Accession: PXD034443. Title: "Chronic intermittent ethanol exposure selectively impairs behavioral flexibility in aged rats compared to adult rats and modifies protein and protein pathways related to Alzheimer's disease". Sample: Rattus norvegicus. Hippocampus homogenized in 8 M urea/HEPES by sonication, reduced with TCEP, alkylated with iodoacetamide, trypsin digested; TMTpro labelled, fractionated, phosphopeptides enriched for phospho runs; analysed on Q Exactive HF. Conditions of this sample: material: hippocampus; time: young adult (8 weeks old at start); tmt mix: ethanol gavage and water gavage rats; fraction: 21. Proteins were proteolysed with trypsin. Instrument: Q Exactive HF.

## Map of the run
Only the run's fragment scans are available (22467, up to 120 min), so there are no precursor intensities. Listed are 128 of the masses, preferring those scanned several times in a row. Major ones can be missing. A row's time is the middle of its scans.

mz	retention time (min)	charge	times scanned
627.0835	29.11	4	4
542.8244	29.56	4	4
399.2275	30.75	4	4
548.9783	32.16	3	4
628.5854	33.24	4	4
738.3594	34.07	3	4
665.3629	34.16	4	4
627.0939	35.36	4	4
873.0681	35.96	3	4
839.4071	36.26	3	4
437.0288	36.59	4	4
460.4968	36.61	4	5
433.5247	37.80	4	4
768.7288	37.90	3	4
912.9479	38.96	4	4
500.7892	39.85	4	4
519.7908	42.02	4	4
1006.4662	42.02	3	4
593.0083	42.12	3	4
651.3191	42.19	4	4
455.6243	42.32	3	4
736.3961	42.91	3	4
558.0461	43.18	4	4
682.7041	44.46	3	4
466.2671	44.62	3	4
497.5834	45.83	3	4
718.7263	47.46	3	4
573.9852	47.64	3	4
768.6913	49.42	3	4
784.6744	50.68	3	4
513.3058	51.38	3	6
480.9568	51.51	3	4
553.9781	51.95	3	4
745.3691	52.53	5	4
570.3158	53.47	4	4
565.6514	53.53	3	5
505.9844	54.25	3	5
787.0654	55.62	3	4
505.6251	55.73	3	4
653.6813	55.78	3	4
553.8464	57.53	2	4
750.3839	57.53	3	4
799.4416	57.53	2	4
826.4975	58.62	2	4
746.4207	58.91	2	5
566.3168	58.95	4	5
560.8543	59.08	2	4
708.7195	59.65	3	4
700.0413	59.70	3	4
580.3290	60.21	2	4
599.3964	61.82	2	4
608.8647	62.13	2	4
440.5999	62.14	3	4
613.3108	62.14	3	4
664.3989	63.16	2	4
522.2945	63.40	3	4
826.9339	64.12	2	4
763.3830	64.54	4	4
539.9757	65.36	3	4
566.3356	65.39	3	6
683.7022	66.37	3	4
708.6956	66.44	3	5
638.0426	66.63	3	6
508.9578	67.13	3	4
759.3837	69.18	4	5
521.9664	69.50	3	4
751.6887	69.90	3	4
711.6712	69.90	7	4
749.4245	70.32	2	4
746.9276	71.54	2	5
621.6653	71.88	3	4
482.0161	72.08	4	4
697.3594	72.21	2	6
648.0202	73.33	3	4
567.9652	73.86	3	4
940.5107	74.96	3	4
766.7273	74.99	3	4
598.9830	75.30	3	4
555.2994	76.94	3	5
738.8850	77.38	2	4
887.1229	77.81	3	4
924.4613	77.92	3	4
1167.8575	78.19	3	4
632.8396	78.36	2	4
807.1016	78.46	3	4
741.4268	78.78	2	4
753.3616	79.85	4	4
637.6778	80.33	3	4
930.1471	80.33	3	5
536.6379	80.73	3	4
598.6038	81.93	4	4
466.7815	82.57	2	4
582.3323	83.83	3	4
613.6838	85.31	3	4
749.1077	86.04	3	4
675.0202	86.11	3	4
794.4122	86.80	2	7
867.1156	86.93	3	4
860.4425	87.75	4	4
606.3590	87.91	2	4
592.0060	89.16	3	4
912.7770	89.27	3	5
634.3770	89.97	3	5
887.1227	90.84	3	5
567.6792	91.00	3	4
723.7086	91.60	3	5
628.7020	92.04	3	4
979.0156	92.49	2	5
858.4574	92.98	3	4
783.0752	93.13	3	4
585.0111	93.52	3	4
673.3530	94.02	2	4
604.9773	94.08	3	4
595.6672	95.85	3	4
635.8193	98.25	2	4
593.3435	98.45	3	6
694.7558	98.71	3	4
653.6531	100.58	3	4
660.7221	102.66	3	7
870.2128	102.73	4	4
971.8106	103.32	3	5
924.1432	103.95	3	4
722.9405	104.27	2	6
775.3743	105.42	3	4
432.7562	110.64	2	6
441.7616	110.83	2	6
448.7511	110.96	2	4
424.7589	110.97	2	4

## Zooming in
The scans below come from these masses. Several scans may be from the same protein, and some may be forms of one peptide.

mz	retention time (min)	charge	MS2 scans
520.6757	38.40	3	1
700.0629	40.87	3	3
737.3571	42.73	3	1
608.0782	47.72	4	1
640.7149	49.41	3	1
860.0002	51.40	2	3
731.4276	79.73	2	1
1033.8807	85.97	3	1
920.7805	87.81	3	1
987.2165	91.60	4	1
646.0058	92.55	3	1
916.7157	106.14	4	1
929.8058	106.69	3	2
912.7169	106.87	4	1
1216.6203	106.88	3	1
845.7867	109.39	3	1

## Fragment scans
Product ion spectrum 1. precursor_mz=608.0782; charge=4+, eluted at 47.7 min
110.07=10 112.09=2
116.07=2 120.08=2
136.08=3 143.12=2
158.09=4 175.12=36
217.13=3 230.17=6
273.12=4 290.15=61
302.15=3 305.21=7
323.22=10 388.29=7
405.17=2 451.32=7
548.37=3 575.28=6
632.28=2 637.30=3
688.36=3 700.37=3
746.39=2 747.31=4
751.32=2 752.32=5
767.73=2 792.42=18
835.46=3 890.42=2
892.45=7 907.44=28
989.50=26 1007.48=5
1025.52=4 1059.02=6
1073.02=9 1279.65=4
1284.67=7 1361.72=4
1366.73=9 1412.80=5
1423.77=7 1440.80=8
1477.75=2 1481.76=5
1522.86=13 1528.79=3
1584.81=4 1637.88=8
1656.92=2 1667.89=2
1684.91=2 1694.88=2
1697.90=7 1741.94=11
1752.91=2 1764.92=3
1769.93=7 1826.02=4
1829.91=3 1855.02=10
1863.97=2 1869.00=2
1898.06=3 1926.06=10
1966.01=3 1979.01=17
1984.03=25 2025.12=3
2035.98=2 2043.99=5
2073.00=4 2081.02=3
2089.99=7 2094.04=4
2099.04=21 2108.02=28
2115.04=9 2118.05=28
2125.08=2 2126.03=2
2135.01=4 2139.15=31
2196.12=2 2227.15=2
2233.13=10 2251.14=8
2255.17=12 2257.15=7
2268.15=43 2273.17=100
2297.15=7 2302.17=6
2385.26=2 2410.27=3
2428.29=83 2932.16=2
Ranking: {"(+304.21)-SREDDTK(+304.21)PFGLAVDDR": "99%"}
Protein: Ankyrin 3 (Ank3, A0ABK0M8U1)
Fragment assignments:
* 175.12 = y1
* 290.15 = y2
* 405.17 = y3
* 575.28 = y5
* 688.36 = y6
* 892.45 = y8
* 989.50 = y9
* 1522.86 = y11
* 1637.88 = y12
* 1752.91 = y13
* 792.42 = b4
* 907.44 = b5
* 1440.80 = b7
* 1684.91 = b9
* 1741.94 = b10
* 1855.02 = b11
* 1926.06 = b12
* 2025.12 = b13
* 2255.17 = b15
* 158.09 = y1-NH3
* 273.12 = y2-NH3
* 890.42 = b5-NH3
* 1423.77 = b7-NH3
* 1667.89 = b9-NH3
* 1412.80 = a7
* 1656.92 = a9
* 1898.06 = a12
* 302.15 = internal PFG
* 112.09 = imm(R-NH3)
* 120.08 = imm(F)
* 305.21 = intact tag

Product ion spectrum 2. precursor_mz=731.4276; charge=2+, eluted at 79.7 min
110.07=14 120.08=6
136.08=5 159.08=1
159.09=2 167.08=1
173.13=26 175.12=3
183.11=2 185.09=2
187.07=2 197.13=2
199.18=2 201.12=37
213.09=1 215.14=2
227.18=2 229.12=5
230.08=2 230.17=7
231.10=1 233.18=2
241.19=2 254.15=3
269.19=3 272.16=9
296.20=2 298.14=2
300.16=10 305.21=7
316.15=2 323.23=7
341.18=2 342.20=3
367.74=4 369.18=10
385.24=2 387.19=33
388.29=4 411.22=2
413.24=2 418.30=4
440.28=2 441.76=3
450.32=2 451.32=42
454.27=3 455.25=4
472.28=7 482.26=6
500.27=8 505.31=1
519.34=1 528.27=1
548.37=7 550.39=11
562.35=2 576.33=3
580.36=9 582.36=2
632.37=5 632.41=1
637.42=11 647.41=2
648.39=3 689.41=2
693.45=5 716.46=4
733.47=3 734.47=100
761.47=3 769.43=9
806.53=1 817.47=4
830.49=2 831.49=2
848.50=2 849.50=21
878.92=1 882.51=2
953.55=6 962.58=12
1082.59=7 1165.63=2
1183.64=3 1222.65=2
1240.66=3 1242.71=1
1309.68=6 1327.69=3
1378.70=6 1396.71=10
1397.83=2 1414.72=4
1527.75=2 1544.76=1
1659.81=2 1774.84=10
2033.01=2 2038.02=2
Ranking: {"SLADILDPSVK(+304.21)": "99%"}
Protein: Protein Shroom2 (Shroom2, Q7TP36)
Fragment assignments:
* 451.32 = y1
* 550.39 = y2
* 637.42 = y3
* 734.47 = y4
* 849.50 = y5
* 962.58 = y6
* 201.12 = b2
* 272.16 = b3
* 387.19 = b4
* 500.27 = b5
* 716.46 = y4-H2O
* 831.49 = y5-H2O
* 183.11 = b2-H2O
* 254.15 = b3-H2O
* 369.18 = b4-H2O
* 482.26 = b5-H2O
* 173.13 = a2
* 472.28 = a5
* 159.08 = internal AD-CO
* 167.08 = internal PS-H2O
* 185.09 = internal PS
* 187.07 = internal AD
* 199.18 = internal IL-CO
* 213.09 = internal DP
* 227.18 = internal IL
* 229.12 = internal DI
* 300.16 = internal LAD
* 342.20 = internal DIL
* 413.24 = internal LADI
* 305.21 = intact tag

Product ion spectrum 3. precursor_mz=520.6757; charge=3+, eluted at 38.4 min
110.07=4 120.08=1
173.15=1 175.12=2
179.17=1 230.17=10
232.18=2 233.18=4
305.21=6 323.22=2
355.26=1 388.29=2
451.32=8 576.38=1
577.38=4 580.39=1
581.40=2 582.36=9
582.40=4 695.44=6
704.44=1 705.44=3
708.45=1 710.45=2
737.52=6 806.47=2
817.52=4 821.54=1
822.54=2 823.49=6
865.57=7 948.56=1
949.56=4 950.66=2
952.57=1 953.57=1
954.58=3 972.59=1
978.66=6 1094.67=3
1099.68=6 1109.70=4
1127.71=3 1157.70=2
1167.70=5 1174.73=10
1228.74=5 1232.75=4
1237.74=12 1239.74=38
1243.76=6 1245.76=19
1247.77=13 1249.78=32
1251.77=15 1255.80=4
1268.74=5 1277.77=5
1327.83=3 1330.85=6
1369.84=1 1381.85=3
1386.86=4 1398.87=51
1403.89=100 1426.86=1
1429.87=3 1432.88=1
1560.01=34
Ranking: unidentified

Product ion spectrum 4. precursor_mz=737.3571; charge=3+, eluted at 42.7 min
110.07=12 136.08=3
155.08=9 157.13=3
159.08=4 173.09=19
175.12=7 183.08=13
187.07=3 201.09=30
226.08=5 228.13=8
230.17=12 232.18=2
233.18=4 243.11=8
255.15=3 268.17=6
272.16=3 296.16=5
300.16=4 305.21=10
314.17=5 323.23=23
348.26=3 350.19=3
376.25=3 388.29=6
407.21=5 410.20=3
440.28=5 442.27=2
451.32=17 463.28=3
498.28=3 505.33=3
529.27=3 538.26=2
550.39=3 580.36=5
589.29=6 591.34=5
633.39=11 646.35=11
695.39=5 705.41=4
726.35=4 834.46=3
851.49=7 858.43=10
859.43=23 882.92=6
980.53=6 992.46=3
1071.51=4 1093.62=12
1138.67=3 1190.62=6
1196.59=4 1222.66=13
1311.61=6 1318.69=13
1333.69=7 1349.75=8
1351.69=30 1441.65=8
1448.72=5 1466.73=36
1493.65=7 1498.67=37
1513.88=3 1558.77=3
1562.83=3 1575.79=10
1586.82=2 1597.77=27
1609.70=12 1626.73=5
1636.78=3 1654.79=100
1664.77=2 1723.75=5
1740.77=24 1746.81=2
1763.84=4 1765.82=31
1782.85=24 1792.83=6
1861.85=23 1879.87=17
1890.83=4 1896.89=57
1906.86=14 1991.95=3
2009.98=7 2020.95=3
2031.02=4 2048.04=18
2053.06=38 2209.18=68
Ranking: {"EAINQGMDEELERDEK(+304.21)": "99%"}
Protein: Pyruvate dehydrogenase E1 component subunit beta, mitochondrial (Pdhb, P49432)
Fragment assignments:
* 451.32 = y1
* 580.36 = y2
* 695.39 = y3
* 851.49 = y4
* 980.53 = y5
* 1093.62 = y6
* 1222.66 = y7
* 1351.69 = y8
* 1466.73 = y9
* 1597.77 = y10
* 1654.79 = y11
* 1782.85 = y12
* 1896.89 = y13
* 2009.98 = y14
* 201.09 = b2
* 314.17 = b3
* 834.46 = y4-NH3
* 1333.69 = y8-H2O
* 1448.72 = y9-H2O
* 1636.78 = y11-H2O
* 1765.82 = y12-NH3
* 882.92 = y12-H2O 2+
* 1879.87 = y13-NH3
* 183.08 = b2-H2O
* 296.16 = b3-H2O
* 410.20 = b4-H2O
* 538.26 = b5-H2O
* 173.09 = a2
* 228.13 = internal IN
* 243.11 = internal NQ
* 305.21 = intact tag

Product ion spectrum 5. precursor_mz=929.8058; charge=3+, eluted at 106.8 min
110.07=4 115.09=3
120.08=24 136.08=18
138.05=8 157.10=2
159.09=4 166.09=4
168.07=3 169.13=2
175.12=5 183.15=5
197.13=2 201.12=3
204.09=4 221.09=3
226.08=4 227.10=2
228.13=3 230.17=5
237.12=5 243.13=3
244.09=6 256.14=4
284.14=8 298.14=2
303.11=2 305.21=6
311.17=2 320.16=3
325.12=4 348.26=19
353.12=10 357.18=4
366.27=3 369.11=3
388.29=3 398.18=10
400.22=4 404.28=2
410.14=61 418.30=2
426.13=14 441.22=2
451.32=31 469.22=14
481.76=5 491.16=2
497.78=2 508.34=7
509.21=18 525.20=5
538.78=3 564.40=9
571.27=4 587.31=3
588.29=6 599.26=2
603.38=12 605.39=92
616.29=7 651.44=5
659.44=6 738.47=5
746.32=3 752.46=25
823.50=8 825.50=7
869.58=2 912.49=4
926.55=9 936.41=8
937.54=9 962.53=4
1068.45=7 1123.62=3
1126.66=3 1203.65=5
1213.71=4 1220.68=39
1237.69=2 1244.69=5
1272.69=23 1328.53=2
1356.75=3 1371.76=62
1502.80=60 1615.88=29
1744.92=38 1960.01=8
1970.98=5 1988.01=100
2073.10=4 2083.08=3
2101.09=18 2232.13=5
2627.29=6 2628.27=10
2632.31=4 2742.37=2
Ranking: {"(+304.21)-SAIRDDNPVVMLENELMYGVAF": "99%"}
Protein: Pyruvate dehydrogenase E1 component subunit beta, mitochondrial (Pdhb, P49432)
Fragment assignments:
* 166.09 = y1
* 237.12 = y2
* 962.53 = b6
* 481.76 = b6 2+
* 538.78 = b7 2+
* 587.31 = b8 2+
* 1272.69 = b9
* 1371.76 = b10
* 1502.80 = b11
* 1615.88 = b12
* 1744.92 = b13
* 1988.01 = b15
* 2101.09 = b16
* 2232.13 = b17
* 1970.98 = b15-NH3
* 2083.08 = b16-H2O
* 1244.69 = a9
* 1960.01 = a15
* 2073.10 = a16
* 228.13 = internal GVA
* 311.17 = internal NPV
* 320.16 = internal YGV
* 357.18 = internal LEN
* 120.08 = imm(F)
* 136.08 = imm(Y)
* 305.21 = intact tag

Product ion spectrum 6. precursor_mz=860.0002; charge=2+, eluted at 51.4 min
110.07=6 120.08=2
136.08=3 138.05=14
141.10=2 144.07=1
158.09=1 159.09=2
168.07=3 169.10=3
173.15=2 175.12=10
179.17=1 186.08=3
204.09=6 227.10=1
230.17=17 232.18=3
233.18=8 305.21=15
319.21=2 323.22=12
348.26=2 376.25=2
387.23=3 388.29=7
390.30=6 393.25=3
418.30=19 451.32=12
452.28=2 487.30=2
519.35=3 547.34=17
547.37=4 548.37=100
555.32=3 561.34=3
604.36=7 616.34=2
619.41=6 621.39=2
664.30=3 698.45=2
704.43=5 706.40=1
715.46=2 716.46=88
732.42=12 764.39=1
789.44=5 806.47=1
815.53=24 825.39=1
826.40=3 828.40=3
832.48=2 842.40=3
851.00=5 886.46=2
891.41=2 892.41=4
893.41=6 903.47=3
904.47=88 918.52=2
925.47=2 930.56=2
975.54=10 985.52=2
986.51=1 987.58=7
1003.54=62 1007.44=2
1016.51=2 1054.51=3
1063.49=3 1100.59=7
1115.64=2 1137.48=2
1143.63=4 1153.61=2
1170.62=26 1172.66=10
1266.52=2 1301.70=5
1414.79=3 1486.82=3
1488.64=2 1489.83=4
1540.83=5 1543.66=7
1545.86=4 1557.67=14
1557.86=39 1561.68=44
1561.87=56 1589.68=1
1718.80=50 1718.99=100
Ranking: {"(+304.21)-LEGQGDVPAPK(+304.21)": "99%"}
Protein: Protein SGT1 homolog (Sugt1, B0BN85)
Fragment assignments:
* 451.32 = y1
* 548.37 = y2
* 619.41 = y3
* 716.46 = y4
* 815.53 = y5
* 930.56 = y6
* 987.58 = y7
* 1115.64 = y8
* 1172.66 = y9
* 1301.70 = y10
* 418.30 = b1
* 547.34 = b2
* 604.36 = b3
* 732.42 = b4
* 789.44 = b5
* 904.47 = b6
* 1003.54 = b7
* 1100.59 = b8
* 698.45 = y4-H2O
* 886.46 = b6-H2O
* 985.52 = b7-H2O
* 986.51 = b7-NH3
* 1153.61 = b9-H2O
* 390.30 = a1
* 519.35 = a2
* 704.43 = a4
* 975.54 = a7
* 851.00 = precursor-H2O 2+
* 1718.99 = precursor
* 141.10 = internal PA-CO
* 169.10 = internal PA
* 305.21 = intact tag

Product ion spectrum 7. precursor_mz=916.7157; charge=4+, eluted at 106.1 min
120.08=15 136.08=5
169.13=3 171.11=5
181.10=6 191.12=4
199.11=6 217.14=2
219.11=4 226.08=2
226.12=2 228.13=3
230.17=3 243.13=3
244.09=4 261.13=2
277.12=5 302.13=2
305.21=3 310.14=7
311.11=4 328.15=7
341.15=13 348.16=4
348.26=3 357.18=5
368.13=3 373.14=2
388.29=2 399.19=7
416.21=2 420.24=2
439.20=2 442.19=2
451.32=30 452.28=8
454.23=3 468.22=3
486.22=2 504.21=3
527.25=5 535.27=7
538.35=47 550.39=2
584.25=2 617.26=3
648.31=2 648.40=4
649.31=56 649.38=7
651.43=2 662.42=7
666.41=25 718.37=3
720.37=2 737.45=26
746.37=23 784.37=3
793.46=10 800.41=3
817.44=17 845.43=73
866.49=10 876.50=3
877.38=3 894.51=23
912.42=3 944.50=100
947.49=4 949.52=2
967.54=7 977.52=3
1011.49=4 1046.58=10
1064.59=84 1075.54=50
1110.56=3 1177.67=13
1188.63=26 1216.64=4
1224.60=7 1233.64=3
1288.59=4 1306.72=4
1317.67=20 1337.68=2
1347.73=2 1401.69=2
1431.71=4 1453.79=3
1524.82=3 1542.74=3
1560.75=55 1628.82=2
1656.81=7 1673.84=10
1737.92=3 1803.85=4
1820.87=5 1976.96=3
Ranking: {"(+304.21)-DDNPVVMLENELM(+15.99)YGVAFELPTEAQSK(+304.21)": "99%"}
Protein: Pyruvate dehydrogenase E1 component subunit beta, mitochondrial (Pdhb, P49432)
Fragment assignments:
* 451.32 = y1
* 538.35 = y2
* 666.41 = y3
* 737.45 = y4
* 866.49 = y5
* 967.54 = y6
* 1064.59 = y7
* 1177.67 = y8
* 1306.72 = y9
* 1453.79 = y10
* 1524.82 = y11
* 420.24 = b1
* 535.27 = b2
* 649.31 = b3
* 746.37 = b4
* 845.43 = b5
* 944.50 = b6
* 1075.54 = b7
* 1188.63 = b8
* 1317.67 = b9
* 1431.71 = b10
* 1560.75 = b11
* 1673.84 = b12
* 1820.87 = b13
* 648.40 = y3-H2O
* 649.38 = y3-NH3
* 949.52 = y6-H2O
* 1046.58 = y7-H2O
* 1401.69 = y22-NH3 2+
* 1542.74 = b11-H2O
* 1656.81 = b12-NH3
* 1803.85 = b13-NH3
* 1976.96 = b15-CH4SO
* 718.37 = a4
* 817.44 = a5
* 171.11 = internal VA
* 181.10 = internal PT-H2O
* 191.12 = internal AF-CO
* 199.11 = internal PT
* 219.11 = internal AF
* 226.08 = internal EN-H2O
* 228.13 = internal GVA
* 243.13 = internal LE
* 244.09 = internal EN
* 261.13 = internal LM(+15.99)
* 277.12 = internal FE
* 302.13 = internal TEA
* 310.14 = internal PTE-H2O
* 311.11 = internal M(+15.99)Y
* 328.15 = internal PTE
* 348.16 = internal AFE
* 357.18 = internal LEN
* 368.13 = internal M(+15.99)YG
* 373.14 = internal ENE
* 399.19 = internal PTEA
* 486.22 = internal LENE
* 504.21 = internal NELM(+15.99)
* 527.25 = internal PTEAQ
* 120.08 = imm(F)
* 136.08 = imm(Y)
* 305.21 = intact tag

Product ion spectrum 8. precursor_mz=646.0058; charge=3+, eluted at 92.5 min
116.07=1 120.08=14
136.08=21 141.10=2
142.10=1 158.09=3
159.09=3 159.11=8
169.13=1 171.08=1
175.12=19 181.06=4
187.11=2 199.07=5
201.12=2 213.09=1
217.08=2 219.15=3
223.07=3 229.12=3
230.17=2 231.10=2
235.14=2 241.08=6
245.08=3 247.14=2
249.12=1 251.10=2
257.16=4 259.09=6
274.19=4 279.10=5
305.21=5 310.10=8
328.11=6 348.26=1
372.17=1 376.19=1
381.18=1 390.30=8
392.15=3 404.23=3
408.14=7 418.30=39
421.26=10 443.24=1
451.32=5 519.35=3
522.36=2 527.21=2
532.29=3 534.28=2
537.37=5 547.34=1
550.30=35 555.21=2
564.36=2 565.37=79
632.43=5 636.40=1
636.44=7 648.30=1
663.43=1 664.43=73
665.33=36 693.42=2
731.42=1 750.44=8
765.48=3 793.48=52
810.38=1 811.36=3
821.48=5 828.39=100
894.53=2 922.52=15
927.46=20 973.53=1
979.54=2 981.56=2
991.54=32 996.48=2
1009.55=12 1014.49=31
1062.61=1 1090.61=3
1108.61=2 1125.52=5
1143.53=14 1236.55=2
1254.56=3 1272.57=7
Ranking: {"(+304.21)-IFVEESVYDEFVR": "99%"}
Protein: Aldehyde dehydrogenase 1A1 (Aldh1a1, P51647)
Fragment assignments:
* 175.12 = y1
* 274.19 = y2
* 421.26 = y3
* 550.30 = y4
* 665.33 = y5
* 828.39 = y6
* 927.46 = y7
* 1014.49 = y8
* 1143.53 = y9
* 1272.57 = y10
* 418.30 = b1
* 565.37 = b2
* 664.43 = b3
* 793.48 = b4
* 922.52 = b5
* 1009.55 = b6
* 158.09 = y1-NH3
* 257.16 = y2-NH3
* 404.23 = y3-NH3
* 532.29 = y4-H2O
* 648.30 = y5-NH3
* 810.38 = y6-H2O
* 811.36 = y6-NH3
* 996.48 = y8-H2O
* 1125.52 = y9-H2O
* 1254.56 = y10-H2O
* 991.54 = b6-H2O
* 1090.61 = b7-H2O
* 390.30 = a1
* 537.37 = a2
* 636.44 = a3
* 765.48 = a4
* 894.53 = a5
* 981.56 = a6
* 159.11 = internal SV-CO
* 187.11 = internal SV
* 199.07 = internal ES-H2O
* 201.12 = internal VE-CO
* 217.08 = internal ES
* 219.15 = internal FV-CO
* 229.12 = internal VE
* 231.10 = internal EE-CO
* 241.08 = internal EE-H2O
* 245.08 = internal DE
* 247.14 = internal FV
* 251.10 = internal YD-CO
* 259.09 = internal EE
* 279.10 = internal YD
* 376.19 = internal FVE
* 392.15 = internal DEF
* 408.14 = internal YDE
* 555.21 = internal YDEF
* 120.08 = imm(F)
* 136.08 = imm(Y)
* 305.21 = intact tag

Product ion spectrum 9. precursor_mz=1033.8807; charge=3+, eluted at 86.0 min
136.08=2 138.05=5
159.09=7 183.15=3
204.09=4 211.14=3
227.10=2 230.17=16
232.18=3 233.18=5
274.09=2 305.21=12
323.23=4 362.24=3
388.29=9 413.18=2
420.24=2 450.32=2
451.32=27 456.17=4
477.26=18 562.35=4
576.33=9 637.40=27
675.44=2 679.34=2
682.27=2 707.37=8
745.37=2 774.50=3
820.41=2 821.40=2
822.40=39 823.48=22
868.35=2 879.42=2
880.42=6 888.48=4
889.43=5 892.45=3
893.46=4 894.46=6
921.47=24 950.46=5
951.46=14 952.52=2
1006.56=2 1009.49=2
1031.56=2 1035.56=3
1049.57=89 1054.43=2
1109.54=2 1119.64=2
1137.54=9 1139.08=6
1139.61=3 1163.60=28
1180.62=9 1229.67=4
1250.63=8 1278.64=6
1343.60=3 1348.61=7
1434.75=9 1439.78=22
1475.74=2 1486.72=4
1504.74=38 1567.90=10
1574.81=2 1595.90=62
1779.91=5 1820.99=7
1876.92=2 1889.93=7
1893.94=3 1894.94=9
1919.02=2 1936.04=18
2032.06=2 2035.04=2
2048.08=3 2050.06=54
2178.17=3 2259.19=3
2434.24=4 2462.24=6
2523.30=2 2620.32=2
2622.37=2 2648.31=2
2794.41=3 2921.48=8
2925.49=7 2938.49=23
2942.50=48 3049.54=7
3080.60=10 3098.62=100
Ranking: {"(+304.21)-GDVMDVIEK(+304.21)PENDPEWWK(+304.21)": "99%"}
Protein: Cytoplasmic protein (Nck1, A0A9K3Y859)
Fragment assignments:
* 451.32 = y1
* 637.40 = y2
* 823.48 = y3
* 952.52 = y4
* 1049.57 = y5
* 1278.64 = y7
* 1504.74 = y9
* 362.24 = b1
* 477.26 = b2
* 576.33 = b3
* 707.37 = b4
* 822.40 = b5
* 921.47 = b6
* 1163.60 = b8
* 1595.90 = b9
* 1936.04 = b12
* 1139.08 = b15 2+
* 1031.56 = y5-H2O
* 1486.72 = y9-H2O
* 2048.08 = y11-H2O
* 1919.02 = b12-NH3
* 1567.90 = a9
* 227.10 = internal PE
* 413.18 = internal PEW
* 456.17 = internal PEND
* 562.35 = internal EK(+304.21)
* 675.44 = internal IEK(+304.21)
* 682.27 = internal PENDPE
* 774.50 = internal VIEK(+304.21)
* 159.09 = imm(W)
* 305.21 = intact tag

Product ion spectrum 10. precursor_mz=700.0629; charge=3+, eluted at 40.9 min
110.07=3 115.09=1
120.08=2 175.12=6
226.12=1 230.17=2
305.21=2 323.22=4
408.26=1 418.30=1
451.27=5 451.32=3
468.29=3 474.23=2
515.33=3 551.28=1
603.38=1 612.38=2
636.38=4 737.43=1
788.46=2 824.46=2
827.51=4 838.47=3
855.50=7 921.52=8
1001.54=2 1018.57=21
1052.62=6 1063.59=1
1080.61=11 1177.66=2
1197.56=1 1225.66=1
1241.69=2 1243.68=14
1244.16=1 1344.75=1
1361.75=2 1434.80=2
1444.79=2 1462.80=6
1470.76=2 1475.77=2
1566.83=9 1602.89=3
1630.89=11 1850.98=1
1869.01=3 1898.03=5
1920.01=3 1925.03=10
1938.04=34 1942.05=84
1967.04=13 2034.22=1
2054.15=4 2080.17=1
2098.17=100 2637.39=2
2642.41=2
Ranking: {"(+304.21)-ARPPEPQPPSTPAPPVR": "99%"}
Protein: Protein Shroom2 (Shroom2, Q7TP36)
Fragment assignments:
* 175.12 = y1
* 468.29 = y4
* 636.38 = y6
* 737.43 = y7
* 824.46 = y8
* 921.52 = y9
* 1018.57 = y10
* 1243.68 = y12
* 1566.83 = y15
* 855.50 = b5
* 1080.61 = b7
* 1177.66 = b8
* 1361.75 = b10
* 1462.80 = b11
* 1630.89 = b13
* 451.27 = y4-NH3
* 1001.54 = y10-NH3
* 1225.66 = y12-H2O
* 515.33 = b2-NH3
* 612.38 = b3-NH3
* 838.47 = b5-NH3
* 1063.59 = b7-NH3
* 1444.79 = b11-H2O
* 827.51 = a5
* 1052.62 = a7
* 1434.80 = a11
* 1602.89 = a13
* 2098.17 = precursor
* 551.28 = internal PPSTPA
* 305.21 = intact tag

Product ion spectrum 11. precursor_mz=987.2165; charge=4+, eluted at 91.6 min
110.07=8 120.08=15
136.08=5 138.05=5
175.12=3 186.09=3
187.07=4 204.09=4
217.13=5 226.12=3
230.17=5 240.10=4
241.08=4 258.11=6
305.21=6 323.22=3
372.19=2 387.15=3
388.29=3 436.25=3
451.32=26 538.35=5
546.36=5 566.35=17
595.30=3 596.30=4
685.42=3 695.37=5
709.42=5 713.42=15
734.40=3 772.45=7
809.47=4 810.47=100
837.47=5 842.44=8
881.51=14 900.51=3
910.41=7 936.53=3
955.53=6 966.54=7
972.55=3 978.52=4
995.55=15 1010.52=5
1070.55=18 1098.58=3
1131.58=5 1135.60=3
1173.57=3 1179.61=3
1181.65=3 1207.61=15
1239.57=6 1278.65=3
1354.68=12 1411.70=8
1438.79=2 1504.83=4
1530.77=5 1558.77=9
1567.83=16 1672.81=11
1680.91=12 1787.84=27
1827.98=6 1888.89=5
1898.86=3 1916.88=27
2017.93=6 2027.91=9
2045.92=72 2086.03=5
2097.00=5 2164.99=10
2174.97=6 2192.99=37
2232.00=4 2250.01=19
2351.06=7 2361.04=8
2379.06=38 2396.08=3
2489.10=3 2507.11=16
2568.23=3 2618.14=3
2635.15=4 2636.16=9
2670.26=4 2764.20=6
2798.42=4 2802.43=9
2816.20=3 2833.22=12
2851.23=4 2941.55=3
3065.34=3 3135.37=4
Ranking: {"(+304.21)-MTSAFIDHFGFNDEEFGEQEESVNAPFDK(+304.21)": "99%"}
Protein: Protein phosphatase 6, regulatory subunit 1 (Ppp6r1, A0ABK0LTU6)
Fragment assignments:
* 451.32 = y1
* 566.35 = y2
* 713.42 = y3
* 810.47 = y4
* 881.51 = y5
* 995.55 = y6
* 1181.65 = y8
* 436.25 = b1
* 695.37 = b4
* 842.44 = b5
* 955.53 = b6
* 1070.55 = b7
* 1207.61 = b8
* 1354.68 = b9
* 1411.70 = b10
* 1558.77 = b11
* 1672.81 = b12
* 1787.84 = b13
* 1916.88 = b14
* 2045.92 = b15
* 2192.99 = b16
* 2250.01 = b17
* 2379.06 = b18
* 2507.11 = b19
* 2636.16 = b20
* 3065.34 = b24
* 978.52 = y6-NH3
* 595.30 = b8-H2O 2+
* 1898.86 = b14-H2O
* 2027.91 = b15-H2O
* 2174.97 = b16-H2O
* 2232.00 = b17-H2O
* 2361.04 = b18-H2O
* 2489.10 = b19-H2O
* 2618.14 = b20-H2O
* 1179.61 = a8
* 1530.77 = a11
* 1888.89 = a14
* 2017.93 = a15
* 2164.99 = a16
* 2351.06 = a18
* 186.09 = internal NA
* 187.07 = internal GE
* 240.10 = internal EQ-H2O
* 258.11 = internal EQ
* 372.19 = internal SVNA
* 387.15 = internal EQE
* 110.07 = imm(H)
* 120.08 = imm(F)
* 305.21 = intact tag

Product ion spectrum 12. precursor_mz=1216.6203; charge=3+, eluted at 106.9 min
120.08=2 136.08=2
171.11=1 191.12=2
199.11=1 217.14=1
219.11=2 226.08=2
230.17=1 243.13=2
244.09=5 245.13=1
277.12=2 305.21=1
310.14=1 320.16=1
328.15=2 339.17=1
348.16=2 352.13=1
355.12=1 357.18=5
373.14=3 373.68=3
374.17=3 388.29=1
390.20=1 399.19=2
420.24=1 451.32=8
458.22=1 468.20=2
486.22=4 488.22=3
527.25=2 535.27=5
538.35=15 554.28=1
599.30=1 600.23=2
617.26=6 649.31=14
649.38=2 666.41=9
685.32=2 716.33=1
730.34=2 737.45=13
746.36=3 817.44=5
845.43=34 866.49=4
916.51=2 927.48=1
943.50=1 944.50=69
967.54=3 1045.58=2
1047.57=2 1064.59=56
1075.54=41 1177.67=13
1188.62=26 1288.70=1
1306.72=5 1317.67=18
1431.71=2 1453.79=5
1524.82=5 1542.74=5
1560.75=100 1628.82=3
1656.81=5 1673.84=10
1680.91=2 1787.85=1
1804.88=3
Compared with scan 7, this peptide measures about 15.99 Da lighter. Recurring here: that scan's y4, y5, y6, y7, y8, y9, y10 and y11. Shifted by that mass: that scan's b13 to 1804.88.
Ranking: {"(+304.21)-DDNPVVMLENELMYGVAFELPTEAQSK(+304.21)": "99%"}
Protein: Pyruvate dehydrogenase E1 component subunit beta, mitochondrial (Pdhb, P49432)
Fragment assignments:
* 451.32 = y1
* 538.35 = y2
* 666.41 = y3
* 737.45 = y4
* 866.49 = y5
* 967.54 = y6
* 1064.59 = y7
* 1177.67 = y8
* 1306.72 = y9
* 1453.79 = y10
* 1524.82 = y11
* 1680.91 = y13
* 420.24 = b1
* 535.27 = b2
* 649.31 = b3
* 746.36 = b4
* 845.43 = b5
* 944.50 = b6
* 1075.54 = b7
* 1188.62 = b8
* 1317.67 = b9
* 1431.71 = b10
* 1560.75 = b11
* 1673.84 = b12
* 1804.88 = b13
* 649.38 = y3-NH3
* 1047.57 = y7-NH3
* 1288.70 = y9-H2O
* 927.48 = b6-NH3
* 1542.74 = b11-H2O
* 1656.81 = b12-NH3
* 1787.85 = b13-NH3
* 817.44 = a5
* 916.51 = a6
* 171.11 = internal VA
* 191.12 = internal AF-CO
* 199.11 = internal PT
* 217.14 = internal ML-CO
* 219.11 = internal AF
* 226.08 = internal EN-H2O
* 243.13 = internal LE
* 244.09 = internal EN
* 245.13 = internal ML
* 277.12 = internal FE
* 310.14 = internal PTE-H2O
* 320.16 = internal YGV
* 328.15 = internal PTE
* 339.17 = internal LEN-H2O
* 348.16 = internal AFE
* 352.13 = internal MYG
* 355.12 = internal ENE-H2O
* 357.18 = internal LEN
* 373.14 = internal ENE
* 374.17 = internal MLE
* 399.19 = internal PTEA
* 486.22 = internal LENE
* 488.22 = internal MLEN
* 527.25 = internal PTEAQ
* 120.08 = imm(F)
* 136.08 = imm(Y)
* 305.21 = intact tag

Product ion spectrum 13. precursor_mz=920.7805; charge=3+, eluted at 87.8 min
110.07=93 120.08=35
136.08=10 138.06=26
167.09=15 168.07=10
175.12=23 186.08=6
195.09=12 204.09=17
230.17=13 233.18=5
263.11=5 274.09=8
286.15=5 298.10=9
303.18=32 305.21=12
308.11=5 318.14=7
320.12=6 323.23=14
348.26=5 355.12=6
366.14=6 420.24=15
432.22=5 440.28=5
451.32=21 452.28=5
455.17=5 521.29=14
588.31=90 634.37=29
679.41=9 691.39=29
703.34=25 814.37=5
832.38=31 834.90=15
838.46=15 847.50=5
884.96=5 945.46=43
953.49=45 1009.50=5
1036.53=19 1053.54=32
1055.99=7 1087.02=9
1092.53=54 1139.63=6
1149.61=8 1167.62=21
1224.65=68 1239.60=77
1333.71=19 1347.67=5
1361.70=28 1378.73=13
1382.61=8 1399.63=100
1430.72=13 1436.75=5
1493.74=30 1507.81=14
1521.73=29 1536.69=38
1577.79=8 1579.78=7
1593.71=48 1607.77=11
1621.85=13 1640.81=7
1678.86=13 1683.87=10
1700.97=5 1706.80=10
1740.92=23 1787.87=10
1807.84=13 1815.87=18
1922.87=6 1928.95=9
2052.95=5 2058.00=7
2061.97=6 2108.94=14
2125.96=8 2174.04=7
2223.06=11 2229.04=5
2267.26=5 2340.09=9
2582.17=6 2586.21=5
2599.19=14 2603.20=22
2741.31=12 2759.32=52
Ranking: {"(+304.21)-DTIGFDTLGHC(+57.02)FFLEDGVEQR": "99%"}
Protein: hyaluronoglucosaminidase (Cemip2, A0A0G2JZA7)
Fragment assignments:
* 175.12 = y1
* 303.18 = y2
* 432.22 = y3
* 588.31 = y5
* 703.34 = y6
* 832.38 = y7
* 945.46 = y8
* 1092.53 = y9
* 1239.60 = y10
* 1399.63 = y11
* 1536.69 = y12
* 1593.71 = y13
* 1706.80 = y14
* 1807.84 = y15
* 1922.87 = y16
* 420.24 = b1
* 521.29 = b2
* 634.37 = b3
* 691.39 = b4
* 838.46 = b5
* 953.49 = b6
* 1167.62 = b8
* 1224.65 = b9
* 1361.70 = b10
* 1521.73 = b11
* 834.90 = b12 2+
* 1815.87 = b13
* 1928.95 = b14
* 2058.00 = b15
* 1087.02 = b16 2+
* 2586.21 = b20
* 286.15 = y2-NH3
* 814.37 = y7-H2O
* 1382.61 = y11-NH3
* 2108.94 = y18-H2O
* 1036.53 = b7-H2O
* 1149.61 = b8-H2O
* 1139.63 = a8
* 1333.71 = a10
* 1493.74 = a11
* 1787.87 = a13
* 167.09 = internal GH-CO
* 195.09 = internal GH
* 298.10 = internal HC(+57.02)
* 308.11 = internal C(+57.02)F
* 320.12 = internal GFD
* 355.12 = internal GHC(+57.02)
* 455.17 = internal C(+57.02)FF
* 110.07 = imm(H)
* 120.08 = imm(F)
* 305.21 = intact tag

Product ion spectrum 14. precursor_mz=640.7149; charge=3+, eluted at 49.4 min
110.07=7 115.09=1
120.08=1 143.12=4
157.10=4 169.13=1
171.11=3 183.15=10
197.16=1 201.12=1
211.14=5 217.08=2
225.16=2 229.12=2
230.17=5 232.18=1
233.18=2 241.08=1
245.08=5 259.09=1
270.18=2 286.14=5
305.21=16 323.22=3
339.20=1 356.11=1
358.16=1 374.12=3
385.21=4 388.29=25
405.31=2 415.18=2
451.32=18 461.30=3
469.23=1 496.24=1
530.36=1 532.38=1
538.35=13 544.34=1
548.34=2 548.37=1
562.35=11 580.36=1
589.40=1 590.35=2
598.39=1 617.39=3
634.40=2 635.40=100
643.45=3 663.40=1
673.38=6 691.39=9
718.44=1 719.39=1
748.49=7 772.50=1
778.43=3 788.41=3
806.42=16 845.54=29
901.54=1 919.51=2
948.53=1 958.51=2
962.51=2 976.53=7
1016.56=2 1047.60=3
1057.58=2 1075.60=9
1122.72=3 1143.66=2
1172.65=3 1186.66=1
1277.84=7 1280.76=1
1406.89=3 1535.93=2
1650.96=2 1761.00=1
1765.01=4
Ranking: {"VGLDEEK(+304.21)PLPSK(+304.21)": "99%"}
Protein: Ankyrin 3 (Ank3, A0ABK0M8U1)
Fragment assignments:
* 451.32 = y1
* 538.35 = y2
* 635.40 = y3
* 748.49 = y4
* 845.54 = y5
* 1277.84 = y6
* 1406.89 = y7
* 1535.93 = y8
* 1650.96 = y9
* 157.10 = b2
* 270.18 = b3
* 385.21 = b4
* 1075.60 = b7
* 1172.65 = b8
* 617.39 = y3-H2O
* 496.24 = b5-H2O
* 1057.58 = b7-H2O
* 1047.60 = a7
* 143.12 = internal GL-CO
* 171.11 = internal GL
* 183.15 = internal PL-CO
* 201.12 = internal LD-CO
* 211.14 = internal PL
* 217.08 = internal DE-CO
* 229.12 = internal LD
* 241.08 = internal EE-H2O
* 245.08 = internal DE
* 259.09 = internal EE
* 286.14 = internal GLD
* 356.11 = internal DEE-H2O
* 358.16 = internal LDE
* 374.12 = internal DEE
* 415.18 = internal GLDE
* 530.36 = internal K(+304.21)P
* 544.34 = internal EK(+304.21)-H2O
* 562.35 = internal EK(+304.21)
* 643.45 = internal K(+304.21)PL
* 673.38 = internal EEK(+304.21)-H2O
* 691.39 = internal EEK(+304.21)
* 806.42 = internal DEEK(+304.21)
* 305.21 = intact tag

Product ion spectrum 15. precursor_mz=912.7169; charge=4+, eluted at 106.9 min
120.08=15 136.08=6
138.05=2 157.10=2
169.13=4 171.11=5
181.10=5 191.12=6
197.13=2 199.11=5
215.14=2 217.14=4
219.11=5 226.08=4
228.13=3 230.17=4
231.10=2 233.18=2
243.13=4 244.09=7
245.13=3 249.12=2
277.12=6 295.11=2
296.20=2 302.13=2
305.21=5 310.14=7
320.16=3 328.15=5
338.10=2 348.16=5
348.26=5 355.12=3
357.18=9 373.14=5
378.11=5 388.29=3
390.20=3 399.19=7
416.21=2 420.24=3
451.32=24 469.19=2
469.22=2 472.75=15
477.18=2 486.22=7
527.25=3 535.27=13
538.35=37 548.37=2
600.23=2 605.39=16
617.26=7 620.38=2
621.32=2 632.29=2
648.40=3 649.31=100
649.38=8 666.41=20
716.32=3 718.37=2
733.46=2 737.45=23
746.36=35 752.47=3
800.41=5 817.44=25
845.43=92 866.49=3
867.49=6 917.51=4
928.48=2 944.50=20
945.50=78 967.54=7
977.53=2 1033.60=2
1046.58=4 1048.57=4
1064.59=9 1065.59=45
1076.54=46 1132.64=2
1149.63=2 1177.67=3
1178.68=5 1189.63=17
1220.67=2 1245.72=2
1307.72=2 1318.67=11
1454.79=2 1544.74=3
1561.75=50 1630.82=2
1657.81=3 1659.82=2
Same neutral mass as scan 12, at another charge and at about the same time. The peaks in common include scan 12's y1, y2, y3, y4, y5, y6, y7 and y8.
Ranking: {"(+304.21)-DDNPVVMLENELMYGVAFELPTEAQSK(+304.21)": "99%"}
Protein: Pyruvate dehydrogenase E1 component subunit beta, mitochondrial (Pdhb, P49432)
Fragment assignments:
* 451.32 = y1
* 538.35 = y2
* 666.41 = y3
* 737.45 = y4
* 866.49 = y5
* 967.54 = y6
* 1064.59 = y7
* 1177.67 = y8
* 420.24 = b1
* 535.27 = b2
* 649.31 = b3
* 746.36 = b4
* 845.43 = b5
* 944.50 = b6
* 648.40 = y3-H2O
* 649.38 = y3-NH3
* 1046.58 = y7-H2O
* 632.29 = b3-NH3
* 621.32 = a3
* 718.37 = a4
* 817.44 = a5
* 157.10 = internal GV
* 169.13 = internal PV-CO
* 171.11 = internal VA
* 181.10 = internal PT-H2O
* 191.12 = internal AF-CO
* 197.13 = internal PV
* 199.11 = internal PT
* 215.14 = internal LE-CO
* 217.14 = internal ML-CO
* 219.11 = internal AF
* 226.08 = internal EN-H2O
* 228.13 = internal GVA
* 231.10 = internal TE
* 243.13 = internal LE
* 244.09 = internal EN
* 245.13 = internal ML
* 249.12 = internal FE-CO
* 277.12 = internal FE
* 295.11 = internal MY
* 296.20 = internal PVV
* 302.13 = internal TEA
* 310.14 = internal PTE-H2O
* 320.16 = internal YGV
* 328.15 = internal PTE
* 348.16 = internal AFE
* 355.12 = internal ENE-H2O
* 357.18 = internal LEN
* 373.14 = internal ENE
* 390.20 = internal FEL
* 399.19 = internal PTEA
* 486.22 = internal LENE
* 527.25 = internal PTEAQ
* 120.08 = imm(F)
* 136.08 = imm(Y)
* 305.21 = intact tag

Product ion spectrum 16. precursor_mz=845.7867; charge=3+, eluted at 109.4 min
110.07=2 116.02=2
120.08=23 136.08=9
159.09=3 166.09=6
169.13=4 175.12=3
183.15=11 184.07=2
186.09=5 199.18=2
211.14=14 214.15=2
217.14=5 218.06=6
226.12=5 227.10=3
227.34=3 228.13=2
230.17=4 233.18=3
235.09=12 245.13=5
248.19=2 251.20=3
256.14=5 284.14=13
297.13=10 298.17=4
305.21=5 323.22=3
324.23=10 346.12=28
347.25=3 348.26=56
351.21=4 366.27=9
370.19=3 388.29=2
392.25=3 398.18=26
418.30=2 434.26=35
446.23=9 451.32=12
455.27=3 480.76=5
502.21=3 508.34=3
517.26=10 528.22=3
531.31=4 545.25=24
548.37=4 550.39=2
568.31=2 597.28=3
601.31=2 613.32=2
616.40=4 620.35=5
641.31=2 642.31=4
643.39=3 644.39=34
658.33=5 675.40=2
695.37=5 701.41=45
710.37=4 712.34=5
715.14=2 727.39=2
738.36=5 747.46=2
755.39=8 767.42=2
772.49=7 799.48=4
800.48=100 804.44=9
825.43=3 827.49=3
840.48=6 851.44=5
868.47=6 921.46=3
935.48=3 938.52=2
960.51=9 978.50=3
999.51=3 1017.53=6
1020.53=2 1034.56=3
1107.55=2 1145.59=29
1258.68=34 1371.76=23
Ranking: {"(+304.21)-EPIGVC(+57.02)GQIIPWNFPLLMF": "99%"}
Protein: Aldehyde dehydrogenase 1A1 (Aldh1a1, P51647) (or a close relative)
Fragment assignments:
* 166.09 = y1
* 297.13 = y2
* 620.35 = y5
* 767.42 = y6
* 434.26 = b1
* 531.31 = b2
* 644.39 = b3
* 701.41 = b4
* 800.48 = b5
* 960.51 = b6
* 1017.53 = b7
* 1145.59 = b8
* 1258.68 = b9
* 1371.76 = b10
* 616.40 = a3
* 772.49 = a5
* 183.15 = internal PI-CO
* 186.09 = internal GQ
* 211.14 = internal PI
* 217.14 = internal LM-CO
* 218.06 = internal C(+57.02)G
* 245.13 = internal LM
* 256.14 = internal PW-CO
* 284.14 = internal PW
* 324.23 = internal IIP
* 346.12 = internal C(+57.02)GQ
* 398.18 = internal PWN
* 455.27 = internal PLLM
* 545.25 = internal PWNF
* 642.31 = internal PWNFP
* 755.39 = internal PWNFPL
* 120.08 = imm(F)
* 159.09 = imm(W)
* 305.21 = intact tag

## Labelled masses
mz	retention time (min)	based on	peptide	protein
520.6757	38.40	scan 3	unlabelled	-
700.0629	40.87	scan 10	(+304.21)-ARPPEPQPPSTPAPPVR	Shroom2
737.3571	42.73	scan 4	EAINQGMDEELERDEK(+304.21)	Pdhb
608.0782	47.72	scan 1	(+304.21)-SREDDTK(+304.21)PFGLAVDDR	Ank3
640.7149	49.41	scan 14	VGLDEEK(+304.21)PLPSK(+304.21)	Ank3
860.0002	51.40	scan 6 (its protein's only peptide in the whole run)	(+304.21)-LEGQGDVPAPK(+304.21)	Sugt1 (rests on one peptide)
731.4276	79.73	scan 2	SLADILDPSVK(+304.21)	Shroom2
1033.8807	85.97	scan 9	(+304.21)-GDVMDVIEK(+304.21)PENDPEWWK(+304.21)	Nck1
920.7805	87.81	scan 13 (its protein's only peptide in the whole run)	(+304.21)-DTIGFDTLGHC(+57.02)FFLEDGVEQR	Cemip2 (rests on one peptide)
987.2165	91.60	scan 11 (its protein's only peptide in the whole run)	(+304.21)-MTSAFIDHFGFNDEEFGEQEESVNAPFDK(+304.21)	Ppp6r1 (rests on one peptide)
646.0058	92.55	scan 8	(+304.21)-IFVEESVYDEFVR	Aldh1a1
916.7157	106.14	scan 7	(+304.21)-DDNPVVMLENELM(+15.99)YGVAFELPTEAQSK(+304.21)	Pdhb
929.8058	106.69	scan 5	(+304.21)-SAIRDDNPVVMLENELMYGVAF	Pdhb
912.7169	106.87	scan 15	(+304.21)-DDNPVVMLENELMYGVAFELPTEAQSK(+304.21)	Pdhb
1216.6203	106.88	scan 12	(+304.21)-DDNPVVMLENELMYGVAFELPTEAQSK(+304.21)	Pdhb
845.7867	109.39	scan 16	(+304.21)-EPIGVC(+57.02)GQIIPWNFPLLMF	Aldh1a1 (or a close relative)

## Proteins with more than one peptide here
- Scans 1 and 14: 2 peptides of Ankyrin 3 (Ank3, A0ABK0M8U1). These scans cover residues 3410-3421 and 3497-3512 of its 4292 residues.
- Scans 2 and 10: 2 peptides of Protein Shroom2 (Shroom2, Q7TP36). These scans cover residues 1051-1067 and 1104-1114 of its 1423 residues.
- Scans 4, 5, 7, 12 and 15: 3 peptides of Pyruvate dehydrogenase E1 component subunit beta, mitochondrial (Pdhb, P49432). These scans cover residues 37-52 and 189-219 of its 359 residues.
- Scans 8 and 16: 2 peptides of Aldehyde dehydrogenase 1A1 (Aldh1a1, P51647). These scans cover residues 158-176 and 309-321 of its 501 residues. 1 of the peptides could also come from a close relative.